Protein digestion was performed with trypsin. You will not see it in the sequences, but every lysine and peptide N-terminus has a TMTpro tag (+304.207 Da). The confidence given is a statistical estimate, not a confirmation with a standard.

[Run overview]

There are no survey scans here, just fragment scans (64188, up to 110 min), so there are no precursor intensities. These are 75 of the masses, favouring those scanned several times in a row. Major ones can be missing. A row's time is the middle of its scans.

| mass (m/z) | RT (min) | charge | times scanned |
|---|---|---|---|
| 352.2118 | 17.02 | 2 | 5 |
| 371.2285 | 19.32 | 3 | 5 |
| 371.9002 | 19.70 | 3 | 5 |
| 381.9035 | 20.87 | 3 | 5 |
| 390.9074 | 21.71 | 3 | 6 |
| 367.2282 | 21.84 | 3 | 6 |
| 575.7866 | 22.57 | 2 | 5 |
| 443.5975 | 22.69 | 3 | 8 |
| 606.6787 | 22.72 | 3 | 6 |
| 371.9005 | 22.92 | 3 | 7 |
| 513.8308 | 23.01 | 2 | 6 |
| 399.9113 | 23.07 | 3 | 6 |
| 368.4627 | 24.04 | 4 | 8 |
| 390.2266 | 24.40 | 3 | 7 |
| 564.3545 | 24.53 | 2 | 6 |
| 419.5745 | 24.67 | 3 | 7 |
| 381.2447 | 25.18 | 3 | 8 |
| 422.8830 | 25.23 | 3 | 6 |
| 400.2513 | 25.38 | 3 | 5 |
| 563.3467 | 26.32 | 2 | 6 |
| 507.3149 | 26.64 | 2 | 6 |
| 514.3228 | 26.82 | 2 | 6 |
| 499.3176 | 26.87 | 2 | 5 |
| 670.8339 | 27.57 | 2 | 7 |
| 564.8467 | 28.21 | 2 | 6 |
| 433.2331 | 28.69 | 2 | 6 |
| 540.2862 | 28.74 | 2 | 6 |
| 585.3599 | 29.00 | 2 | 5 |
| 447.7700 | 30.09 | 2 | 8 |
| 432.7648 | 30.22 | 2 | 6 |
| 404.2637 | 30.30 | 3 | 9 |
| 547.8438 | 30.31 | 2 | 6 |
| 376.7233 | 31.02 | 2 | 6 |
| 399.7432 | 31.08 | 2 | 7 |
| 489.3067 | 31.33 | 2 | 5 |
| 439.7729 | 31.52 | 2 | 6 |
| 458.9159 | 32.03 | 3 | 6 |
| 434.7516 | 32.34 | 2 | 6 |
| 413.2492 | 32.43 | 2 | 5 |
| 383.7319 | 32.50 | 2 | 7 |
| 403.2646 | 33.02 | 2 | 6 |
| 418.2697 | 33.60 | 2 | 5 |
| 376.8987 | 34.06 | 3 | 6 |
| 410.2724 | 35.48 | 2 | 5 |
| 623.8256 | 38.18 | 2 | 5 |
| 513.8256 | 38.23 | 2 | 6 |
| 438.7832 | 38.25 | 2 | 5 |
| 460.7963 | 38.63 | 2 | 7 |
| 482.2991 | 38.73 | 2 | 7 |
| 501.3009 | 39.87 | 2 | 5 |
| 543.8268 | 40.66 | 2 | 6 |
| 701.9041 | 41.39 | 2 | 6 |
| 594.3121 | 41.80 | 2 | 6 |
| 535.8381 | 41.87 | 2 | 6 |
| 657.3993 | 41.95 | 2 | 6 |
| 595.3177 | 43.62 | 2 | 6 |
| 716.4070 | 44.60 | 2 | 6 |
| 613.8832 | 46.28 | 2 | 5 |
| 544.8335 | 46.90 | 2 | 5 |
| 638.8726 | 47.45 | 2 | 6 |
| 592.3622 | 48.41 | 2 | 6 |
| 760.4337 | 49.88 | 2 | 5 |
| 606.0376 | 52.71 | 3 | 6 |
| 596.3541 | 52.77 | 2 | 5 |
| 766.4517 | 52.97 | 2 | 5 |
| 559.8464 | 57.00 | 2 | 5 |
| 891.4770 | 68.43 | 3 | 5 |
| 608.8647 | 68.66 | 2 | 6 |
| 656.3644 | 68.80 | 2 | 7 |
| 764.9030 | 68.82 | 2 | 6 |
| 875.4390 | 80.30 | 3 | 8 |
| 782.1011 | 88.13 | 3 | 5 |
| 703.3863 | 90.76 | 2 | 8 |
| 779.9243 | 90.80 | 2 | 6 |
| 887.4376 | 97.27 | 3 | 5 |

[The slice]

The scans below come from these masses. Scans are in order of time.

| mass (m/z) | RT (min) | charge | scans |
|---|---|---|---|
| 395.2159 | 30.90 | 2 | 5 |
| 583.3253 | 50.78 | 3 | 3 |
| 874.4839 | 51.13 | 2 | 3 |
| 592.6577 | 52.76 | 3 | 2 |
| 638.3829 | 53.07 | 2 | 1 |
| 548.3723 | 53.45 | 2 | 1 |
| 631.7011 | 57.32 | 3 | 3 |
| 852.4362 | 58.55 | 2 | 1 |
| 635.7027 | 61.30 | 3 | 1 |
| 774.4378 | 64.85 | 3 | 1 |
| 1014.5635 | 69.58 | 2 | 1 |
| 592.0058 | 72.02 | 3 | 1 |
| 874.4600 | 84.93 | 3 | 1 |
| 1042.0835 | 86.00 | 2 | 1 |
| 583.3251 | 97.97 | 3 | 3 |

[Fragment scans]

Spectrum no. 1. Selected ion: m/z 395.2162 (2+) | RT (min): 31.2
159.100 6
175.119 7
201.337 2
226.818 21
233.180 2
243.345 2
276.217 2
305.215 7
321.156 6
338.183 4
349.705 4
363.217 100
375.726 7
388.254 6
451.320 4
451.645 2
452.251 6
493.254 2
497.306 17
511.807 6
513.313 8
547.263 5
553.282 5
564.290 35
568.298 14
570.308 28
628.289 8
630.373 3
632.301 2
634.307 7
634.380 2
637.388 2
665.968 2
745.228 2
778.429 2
Rank 1: unidentified

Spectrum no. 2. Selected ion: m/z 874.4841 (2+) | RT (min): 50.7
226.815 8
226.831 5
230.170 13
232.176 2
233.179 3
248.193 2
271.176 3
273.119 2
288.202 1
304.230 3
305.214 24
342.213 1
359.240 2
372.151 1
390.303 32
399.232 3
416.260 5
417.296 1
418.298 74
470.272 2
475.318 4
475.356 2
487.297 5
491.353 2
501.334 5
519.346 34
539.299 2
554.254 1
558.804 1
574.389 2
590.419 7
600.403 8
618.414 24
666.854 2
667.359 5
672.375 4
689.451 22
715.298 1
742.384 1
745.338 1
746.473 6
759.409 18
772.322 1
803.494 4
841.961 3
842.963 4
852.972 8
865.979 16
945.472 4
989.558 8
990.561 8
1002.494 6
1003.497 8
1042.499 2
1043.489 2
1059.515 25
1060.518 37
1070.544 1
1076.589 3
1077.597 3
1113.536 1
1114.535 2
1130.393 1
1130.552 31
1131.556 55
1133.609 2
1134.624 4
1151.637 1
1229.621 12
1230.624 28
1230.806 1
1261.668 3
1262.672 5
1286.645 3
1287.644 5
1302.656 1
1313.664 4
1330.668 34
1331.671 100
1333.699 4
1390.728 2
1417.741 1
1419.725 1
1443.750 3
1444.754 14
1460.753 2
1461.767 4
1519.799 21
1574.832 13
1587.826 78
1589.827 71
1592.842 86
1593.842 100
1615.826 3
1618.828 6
Rank 1: ITVAGGGESGQAGAIR, 0.99
Assigned peaks:
  288.202 y2 +IR
  359.240 y3 +A
  416.260 y4 +G
  487.297 y5 +A
  672.375 y7 +GQ
  759.409 y8 +S
  945.472 y10 +GE
  1002.494 y11 +G
  1059.515 y12 +G
  1130.552 y13 +A
  1229.621 y14 +V
  1330.668 y15 +T
  418.298 b1 +I
  519.346 b2 +T
  618.414 b3 +V
  689.451 b4 +A
  746.473 b5 +G
  803.494 b6 +G
  989.558 b8 +GE
  1076.589 b9 +S
  1133.609 b10 +G
  1261.668 b11 +Q
  1460.753 b14 +AGA
  271.176 y2-NH3
  342.213 y3-NH3
  399.232 y4-NH3
  470.272 y5-NH3
  742.384 y8-NH3
  1113.536 y13-NH3
  501.334 b2-H2O
  600.403 b3-H2O
  390.303 a1
  491.353 a2
  590.419 a3
  273.119 internal SGQ
  305.214 cleaved tag
  990.561 b8 13C
  1077.597 b9 13C
  1114.535 y13-NH3 13C

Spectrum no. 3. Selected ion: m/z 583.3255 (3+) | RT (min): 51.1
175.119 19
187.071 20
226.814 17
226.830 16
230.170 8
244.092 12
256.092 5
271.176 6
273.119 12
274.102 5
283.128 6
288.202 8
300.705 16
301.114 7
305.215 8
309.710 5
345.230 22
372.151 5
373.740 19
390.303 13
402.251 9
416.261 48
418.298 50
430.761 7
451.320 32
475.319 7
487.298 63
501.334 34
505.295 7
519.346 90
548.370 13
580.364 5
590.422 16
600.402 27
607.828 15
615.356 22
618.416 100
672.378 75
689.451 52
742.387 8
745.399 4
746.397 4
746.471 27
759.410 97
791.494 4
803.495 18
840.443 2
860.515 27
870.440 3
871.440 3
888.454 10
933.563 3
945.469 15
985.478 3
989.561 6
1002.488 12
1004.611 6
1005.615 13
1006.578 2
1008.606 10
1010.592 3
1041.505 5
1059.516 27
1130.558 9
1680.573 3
Same neutral mass as scan 2, in a different charge state and at about the same time. The peaks in common include that scan's y4, y5, y7, y8, y10, y11, y12 and y13.
Rank 1: ITVAGGGESGQAGAIR, 0.99
Assigned peaks:
  175.119 y1 +R
  288.202 y2 +I
  416.261 y4 +GA
  487.298 y5 +A
  615.356 y6 +Q
  672.378 y7 +G
  759.410 y8 +S
  888.454 y9 +E
  945.469 y10 +G
  1002.488 y11 +G
  1059.516 y12 +G
  1130.558 y13 +A
  418.298 b1 +I
  519.346 b2 +T
  618.416 b3 +V
  689.451 b4 +A
  746.471 b5 +G
  803.495 b6 +G
  860.515 b7 +G
  989.561 b8 +E
  271.176 y2-NH3
  742.387 y8-NH3
  870.440 y9-H2O
  1041.505 y12-H2O
  501.334 b2-H2O
  600.402 b3-H2O
  390.303 a1
  590.422 a3
  187.071 internal GE
  244.092 internal GGE
  256.092 internal GES-H2O
  273.119 internal SGQ
  274.102 internal GES
  301.114 internal GGGE
  305.215 cleaved tag
  871.440 y9-H2O 13C

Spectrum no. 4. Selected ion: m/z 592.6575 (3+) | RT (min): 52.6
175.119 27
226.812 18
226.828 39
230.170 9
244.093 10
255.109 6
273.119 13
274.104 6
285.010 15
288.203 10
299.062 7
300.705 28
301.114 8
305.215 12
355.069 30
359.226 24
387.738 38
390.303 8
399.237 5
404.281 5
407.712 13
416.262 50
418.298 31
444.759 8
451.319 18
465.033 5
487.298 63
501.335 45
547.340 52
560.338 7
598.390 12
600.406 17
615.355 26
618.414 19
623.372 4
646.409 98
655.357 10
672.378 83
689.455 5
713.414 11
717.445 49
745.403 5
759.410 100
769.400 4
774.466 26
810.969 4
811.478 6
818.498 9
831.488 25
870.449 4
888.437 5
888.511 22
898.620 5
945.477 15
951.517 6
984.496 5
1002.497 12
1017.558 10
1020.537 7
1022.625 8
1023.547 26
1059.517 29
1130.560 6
Relative to scan 3, the neutral mass is about 28.00 Da heavier. Recurring here: that scan's y5, y6, y7, y8, y10, y11, y12 and y13. Shifted by that mass: scan 3's b2 to 547.340, b3 to 646.409, b4 to 717.445, b5 to 774.466, b6 to 831.488.
Rank 1: IT(+27.99)VAGGGESGQAGAIR, 0.90
Assigned peaks:
  175.119 y1 +R
  288.203 y2 +I
  416.262 y4 +GA
  487.298 y5 +A
  615.355 y6 +Q
  672.378 y7 +G
  759.410 y8 +S
  945.477 y10 +GE
  1002.497 y11 +G
  1059.517 y12 +G
  1130.560 y13 +A
  418.298 b1 +I
  547.340 b2 +T(+27.99)
  646.409 b3 +V
  717.445 b4 +A
  774.466 b5 +G
  831.488 b6 +G
  888.511 b7 +G
  1017.558 b8 +E
  399.237 y4-NH3
  655.357 y7-NH3
  870.449 y9-H2O
  390.303 a1
  618.414 a3
  689.455 a4
  244.093 internal GGE
  255.109 internal SGQ-H2O
  273.119 internal SGQ
  274.104 internal GES
  301.114 internal GGGE
  305.215 cleaved tag

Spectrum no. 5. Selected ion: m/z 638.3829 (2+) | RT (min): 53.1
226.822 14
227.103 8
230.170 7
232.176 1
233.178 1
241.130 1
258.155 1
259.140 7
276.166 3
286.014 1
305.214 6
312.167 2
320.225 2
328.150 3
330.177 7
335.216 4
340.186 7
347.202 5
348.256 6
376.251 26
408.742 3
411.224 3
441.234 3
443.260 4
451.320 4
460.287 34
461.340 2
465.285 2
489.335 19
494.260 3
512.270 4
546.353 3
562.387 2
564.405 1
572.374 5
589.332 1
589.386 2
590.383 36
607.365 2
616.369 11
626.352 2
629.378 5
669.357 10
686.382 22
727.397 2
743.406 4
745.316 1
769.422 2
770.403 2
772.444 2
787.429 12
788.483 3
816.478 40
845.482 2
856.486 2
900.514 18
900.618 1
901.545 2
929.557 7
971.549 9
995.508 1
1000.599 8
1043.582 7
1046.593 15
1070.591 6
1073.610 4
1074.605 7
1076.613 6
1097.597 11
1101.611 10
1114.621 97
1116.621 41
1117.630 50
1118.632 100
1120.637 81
Rank 1: AITPEIATR, 0.99
Assigned peaks:
  276.166 y2 +TR
  347.202 y3 +A
  460.287 y4 +I
  589.332 y5 +E
  686.382 y6 +P
  787.429 y7 +T
  900.514 y8 +I
  376.251 b1 +A
  489.335 b2 +I
  590.383 b3 +T
  816.478 b5 +PE
  929.557 b6 +I
  1000.599 b7 +A
  258.155 y2-H2O
  259.140 y2-NH3
  330.177 y3-NH3
  443.260 y4-NH3
  669.357 y6-NH3
  769.422 y7-H2O
  770.403 y7-NH3
  572.374 b3-H2O
  348.256 a1
  461.340 a2
  562.387 a3
  788.483 a5
  629.378 precursor-H2O(2+)
  328.150 internal TPE
  340.186 internal PEI
  411.224 internal PEIA
  441.234 internal ITPE
  512.270 internal PEIAT
  305.214 cleaved tag

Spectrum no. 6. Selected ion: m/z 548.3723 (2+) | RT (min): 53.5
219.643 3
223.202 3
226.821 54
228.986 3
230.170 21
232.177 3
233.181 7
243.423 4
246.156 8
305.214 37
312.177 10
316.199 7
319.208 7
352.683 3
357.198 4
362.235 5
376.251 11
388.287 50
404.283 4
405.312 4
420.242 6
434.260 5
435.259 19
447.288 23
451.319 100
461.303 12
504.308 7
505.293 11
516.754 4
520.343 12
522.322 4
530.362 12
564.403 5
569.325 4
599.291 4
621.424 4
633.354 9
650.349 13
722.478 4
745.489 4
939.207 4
Rank 1: no confident match

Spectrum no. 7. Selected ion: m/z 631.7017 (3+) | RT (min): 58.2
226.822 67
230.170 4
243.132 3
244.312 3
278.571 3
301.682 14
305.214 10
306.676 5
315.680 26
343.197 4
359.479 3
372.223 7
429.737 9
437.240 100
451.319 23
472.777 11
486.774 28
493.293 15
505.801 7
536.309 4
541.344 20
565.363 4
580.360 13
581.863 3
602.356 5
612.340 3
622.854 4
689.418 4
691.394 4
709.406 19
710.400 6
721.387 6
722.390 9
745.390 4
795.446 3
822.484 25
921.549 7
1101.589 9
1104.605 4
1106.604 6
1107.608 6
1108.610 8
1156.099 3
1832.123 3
Rank 1: unassigned

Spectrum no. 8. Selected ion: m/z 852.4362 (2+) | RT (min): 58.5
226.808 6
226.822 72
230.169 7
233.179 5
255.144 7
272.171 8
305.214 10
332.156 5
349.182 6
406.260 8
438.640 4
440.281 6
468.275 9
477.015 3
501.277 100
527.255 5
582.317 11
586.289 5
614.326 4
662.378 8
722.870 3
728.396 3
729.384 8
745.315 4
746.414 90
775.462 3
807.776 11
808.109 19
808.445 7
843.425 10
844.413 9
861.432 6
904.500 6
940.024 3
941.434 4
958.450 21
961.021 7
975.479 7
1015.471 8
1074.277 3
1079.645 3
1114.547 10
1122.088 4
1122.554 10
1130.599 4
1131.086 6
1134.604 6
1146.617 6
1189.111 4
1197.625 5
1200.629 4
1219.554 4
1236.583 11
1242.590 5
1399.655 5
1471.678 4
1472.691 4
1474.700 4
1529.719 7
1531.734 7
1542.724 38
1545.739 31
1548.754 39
Rank 1: YNFNDGVQISSR, 0.99
Assigned peaks:
  349.182 y3 +SSR
  746.414 y7
  861.432 y8 +D
  975.479 y9 +N
  1122.554 y10 +F
  1236.583 y11 +N
  468.275 b1 +Y
  582.317 b2 +N
  729.384 b3 +F
  843.425 b4 +N
  958.450 b5 +D
  1015.471 b6 +G
  1114.547 b7 +V
  1242.590 b8 +Q
  332.156 y3-NH3
  728.396 y7-H2O
  844.413 y8-NH3
  1219.554 y11-NH3
  941.434 b5-NH3
  440.281 a1
  305.214 cleaved tag

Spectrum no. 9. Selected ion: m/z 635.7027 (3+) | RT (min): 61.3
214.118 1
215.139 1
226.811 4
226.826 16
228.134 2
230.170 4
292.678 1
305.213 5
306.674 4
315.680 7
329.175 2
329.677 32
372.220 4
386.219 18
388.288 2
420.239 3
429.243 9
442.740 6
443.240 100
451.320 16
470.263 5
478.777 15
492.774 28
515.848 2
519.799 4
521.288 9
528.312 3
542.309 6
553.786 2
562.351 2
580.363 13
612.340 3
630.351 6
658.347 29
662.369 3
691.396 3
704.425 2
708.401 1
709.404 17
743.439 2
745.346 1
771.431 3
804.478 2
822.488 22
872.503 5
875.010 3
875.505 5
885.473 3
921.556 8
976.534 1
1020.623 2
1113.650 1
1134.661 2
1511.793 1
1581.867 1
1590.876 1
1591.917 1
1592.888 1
Rank 1: TS(+27.99)HINVVLEEK, 0.55; or T(+27.99)SHINVVLEEK, 0.30
Assigned peaks, assuming the first:
  451.320 y1 +K
  580.363 y2 +E
  709.404 y3 +E
  822.488 y4 +L
  921.556 y5 +V
  1020.623 y6 +V
  1134.661 y7 +N
  521.288 b2 +TS(+27.99)
  658.347 b3 +H
  329.677 b3(2+)
  771.431 b4 +I
  386.219 b4(2+)
  885.473 b5 +N
  443.240 b5(2+)
  492.774 b6(2+) +V
  542.309 b7(2+) +V
  562.351 y2-H2O
  691.396 y3-H2O
  804.478 y4-H2O
  630.351 a3
  743.439 a4
  214.118 internal NV
  228.134 internal IN
  305.213 cleaved tag

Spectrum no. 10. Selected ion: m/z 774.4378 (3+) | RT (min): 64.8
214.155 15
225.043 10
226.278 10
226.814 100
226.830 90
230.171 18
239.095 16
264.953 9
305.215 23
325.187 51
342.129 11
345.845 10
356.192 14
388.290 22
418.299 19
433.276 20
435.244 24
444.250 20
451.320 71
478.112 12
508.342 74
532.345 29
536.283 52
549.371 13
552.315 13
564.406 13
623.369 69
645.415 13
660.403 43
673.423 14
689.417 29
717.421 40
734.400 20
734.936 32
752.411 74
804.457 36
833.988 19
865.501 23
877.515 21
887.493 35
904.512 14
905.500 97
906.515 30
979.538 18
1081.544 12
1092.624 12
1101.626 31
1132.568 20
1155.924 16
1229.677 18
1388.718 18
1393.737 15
Rank 1: QVQGSTPVQLNLEN(+0.98)GK, 0.99
Assigned peaks:
  451.320 y1 +K
  508.342 y2 +G
  623.369 y3 +N(+0.98)
  752.411 y4 +E
  865.501 y5 +L
  979.538 y6 +N
  1092.624 y7 +L
  433.276 b1 +Q
  532.345 b2 +V
  660.403 b3 +Q
  717.421 b4 +G
  804.457 b5 +S
  905.500 b6 +T
  1101.626 b8 +PV
  1229.677 b9 +Q
  734.400 y4-H2O
  887.493 b6-H2O
  325.187 internal PVQ
  356.192 internal QLN
  552.315 internal PVQLN
  305.215 cleaved tag

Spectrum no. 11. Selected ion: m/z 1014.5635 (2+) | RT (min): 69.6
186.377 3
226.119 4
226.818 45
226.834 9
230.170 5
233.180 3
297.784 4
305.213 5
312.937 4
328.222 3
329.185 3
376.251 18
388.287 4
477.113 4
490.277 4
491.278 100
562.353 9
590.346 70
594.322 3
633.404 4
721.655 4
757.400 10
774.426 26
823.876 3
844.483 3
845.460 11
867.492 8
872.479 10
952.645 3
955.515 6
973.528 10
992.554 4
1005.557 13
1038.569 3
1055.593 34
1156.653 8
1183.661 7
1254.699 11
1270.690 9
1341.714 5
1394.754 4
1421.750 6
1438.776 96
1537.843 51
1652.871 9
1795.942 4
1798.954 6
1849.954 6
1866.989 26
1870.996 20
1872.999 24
Rank 1: ADVPANTPLAPQQVFR, 0.99
Assigned peaks:
  774.426 y6
  845.460 y7 +A
  1055.593 y9 +PL
  1156.653 y10 +T
  1270.690 y11 +N
  1341.714 y12 +A
  1438.776 y13 +P
  1537.843 y14 +V
  1652.871 y15 +D
  376.251 b1 +A
  491.278 b2 +D
  590.346 b3 +V
  872.479 b6 +PAN
  973.528 b7 +T
  1183.661 b9 +PL
  1254.699 b10 +A
  757.400 y6-NH3
  1038.569 y9-NH3
  1421.750 y13-NH3
  955.515 b7-H2O
  562.353 a3
  844.483 a6
  1005.557 precursor-H2O(2+)
  226.119 internal PQ
  594.322 internal PANTPL
  305.213 cleaved tag

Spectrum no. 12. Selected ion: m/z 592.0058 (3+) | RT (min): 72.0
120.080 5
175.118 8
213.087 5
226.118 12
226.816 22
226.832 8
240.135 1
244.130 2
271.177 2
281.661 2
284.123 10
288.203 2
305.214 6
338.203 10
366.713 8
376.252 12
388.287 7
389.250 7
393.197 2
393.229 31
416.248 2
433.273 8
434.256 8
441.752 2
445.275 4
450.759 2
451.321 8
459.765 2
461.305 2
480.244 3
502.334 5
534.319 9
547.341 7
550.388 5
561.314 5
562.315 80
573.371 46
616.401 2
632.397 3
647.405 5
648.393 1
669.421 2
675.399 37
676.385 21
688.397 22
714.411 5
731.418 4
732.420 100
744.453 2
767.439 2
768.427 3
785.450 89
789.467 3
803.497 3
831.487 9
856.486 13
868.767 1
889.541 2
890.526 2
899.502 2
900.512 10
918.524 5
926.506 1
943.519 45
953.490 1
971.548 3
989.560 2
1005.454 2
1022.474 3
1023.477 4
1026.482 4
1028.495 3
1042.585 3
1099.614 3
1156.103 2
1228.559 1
Rank 1: AGELGVSAPDALTLR, 0.99
Assigned peaks:
  175.118 y1 +R
  288.203 y2 +L
  389.250 y3 +T
  502.334 y4 +L
  573.371 y5 +A
  688.397 y6 +D
  785.450 y7 +P
  393.229 y7(2+)
  856.486 y8 +A
  943.519 y9 +S
  1042.585 y10 +V
  1099.614 y11 +G
  376.252 b1 +A
  433.273 b2 +G
  562.315 b3 +E
  675.399 b4 +L
  732.420 b5 +G
  831.487 b6 +V
  918.524 b7 +S
  989.560 b8 +A
  271.177 y2-NH3
  767.439 y7-H2O
  768.427 y7-NH3
  714.411 b5-H2O
  900.512 b7-H2O
  971.548 b8-H2O
  534.319 a3
  647.405 a4
  803.497 a6
  890.526 a7
  213.087 internal PD
  226.118 internal GVS-H2O
  244.130 internal GVS
  284.123 internal APD
  305.214 cleaved tag

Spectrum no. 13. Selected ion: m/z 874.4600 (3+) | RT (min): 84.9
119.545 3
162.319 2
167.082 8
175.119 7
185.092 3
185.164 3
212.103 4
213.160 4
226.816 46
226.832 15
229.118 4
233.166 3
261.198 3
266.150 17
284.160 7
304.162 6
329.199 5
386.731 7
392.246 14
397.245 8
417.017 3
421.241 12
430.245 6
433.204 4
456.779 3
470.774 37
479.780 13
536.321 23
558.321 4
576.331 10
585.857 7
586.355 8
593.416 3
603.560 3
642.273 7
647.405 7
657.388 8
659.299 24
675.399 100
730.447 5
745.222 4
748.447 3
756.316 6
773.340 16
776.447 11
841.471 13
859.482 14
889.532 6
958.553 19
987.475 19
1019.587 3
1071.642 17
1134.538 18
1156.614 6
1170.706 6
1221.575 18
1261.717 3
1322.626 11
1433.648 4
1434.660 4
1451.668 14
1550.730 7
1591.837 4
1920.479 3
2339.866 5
Rank 1: SPSVPSVLVETSFITNPEEER, 0.99
Assigned peaks:
  175.119 y1 +R
  304.162 y2 +E
  433.204 y3 +E
  659.299 y5 +PE
  773.340 y6 +N
  987.475 y8 +IT
  1134.538 y9 +F
  1221.575 y10 +S
  1322.626 y11 +T
  1451.668 y12 +E
  1550.730 y13 +V
  392.246 b1 +S
  576.331 b3 +PS
  675.399 b4 +V
  859.482 b6 +PS
  958.553 b7 +V
  1071.642 b8 +L
  1170.706 b9 +V
  642.273 y5-NH3
  756.316 y6-NH3
  1433.648 y12-H2O
  558.321 b3-H2O
  657.388 b4-H2O
  841.471 b6-H2O
  647.405 a4
  167.082 internal PS-H2O
  185.092 internal PS
  185.164 internal VL-CO
  212.103 internal NP
  213.160 internal VL
  229.118 internal VE
  266.150 internal PSV-H2O
  284.160 internal PSV
  397.245 internal PSVL
  1434.660 y12-H2O 13C

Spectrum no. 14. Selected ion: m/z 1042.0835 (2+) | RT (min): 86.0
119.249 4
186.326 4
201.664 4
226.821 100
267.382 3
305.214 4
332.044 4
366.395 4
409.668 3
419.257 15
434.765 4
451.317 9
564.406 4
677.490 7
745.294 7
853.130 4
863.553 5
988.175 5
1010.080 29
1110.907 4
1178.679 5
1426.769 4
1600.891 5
Rank 1: NPM(+15.99)ELTDVADLLK, 0.99
Assigned peaks:
  451.317 y1 +K
  564.406 y2 +L
  677.490 y3 +L
  863.553 y5 +AD
  1178.679 y8 +TDV
  419.257 b1 +N
  1010.080 precursor-CH4SO(2+)
  305.214 cleaved tag

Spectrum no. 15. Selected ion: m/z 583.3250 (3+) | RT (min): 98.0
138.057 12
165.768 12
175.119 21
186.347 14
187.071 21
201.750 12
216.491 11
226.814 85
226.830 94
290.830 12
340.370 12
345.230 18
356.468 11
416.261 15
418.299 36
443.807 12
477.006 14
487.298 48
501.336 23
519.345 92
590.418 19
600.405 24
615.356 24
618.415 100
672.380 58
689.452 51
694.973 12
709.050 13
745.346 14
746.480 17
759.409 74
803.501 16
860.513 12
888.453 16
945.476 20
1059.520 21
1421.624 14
Same neutral mass as scan 2, in a different charge state, but 47 min later. Recurring here: that scan's b5, b6, y4, y5, y7, y8, y10 and y12.
Rank 1: ITVAGGGESGQAGAIR, 0.99
Assigned peaks:
  175.119 y1 +R
  416.261 y4 +GAI
  487.298 y5 +A
  615.356 y6 +Q
  672.380 y7 +G
  759.409 y8 +S
  888.453 y9 +E
  945.476 y10 +G
  1059.520 y12 +GG
  418.299 b1 +I
  519.345 b2 +T
  618.415 b3 +V
  689.452 b4 +A
  746.480 b5 +G
  803.501 b6 +G
  860.513 b7 +G
  501.336 b2-H2O
  600.405 b3-H2O
  590.418 a3
  187.071 internal GE

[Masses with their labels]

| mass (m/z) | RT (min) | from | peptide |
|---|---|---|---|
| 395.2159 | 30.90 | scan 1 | not assigned |
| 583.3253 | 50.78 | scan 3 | ITVAGGGESGQAGAIR |
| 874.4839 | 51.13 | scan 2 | ITVAGGGESGQAGAIR |
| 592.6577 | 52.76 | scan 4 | IT(+27.99)VAGGGESGQAGAIR |
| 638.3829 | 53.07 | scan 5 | AITPEIATR |
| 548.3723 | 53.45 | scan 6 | not assigned |
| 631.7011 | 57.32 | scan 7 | not assigned |
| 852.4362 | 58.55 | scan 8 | YNFNDGVQISSR |
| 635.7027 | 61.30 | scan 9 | TS(+27.99)HINVVLEEK (site uncertain) |
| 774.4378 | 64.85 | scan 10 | QVQGSTPVQLNLEN(+0.98)GK |
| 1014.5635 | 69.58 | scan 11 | ADVPANTPLAPQQVFR |
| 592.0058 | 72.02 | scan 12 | AGELGVSAPDALTLR |
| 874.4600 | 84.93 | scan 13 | SPSVPSVLVETSFITNPEEER |
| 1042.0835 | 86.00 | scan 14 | NPM(+15.99)ELTDVADLLK |
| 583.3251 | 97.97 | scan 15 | ITVAGGGESGQAGAIR |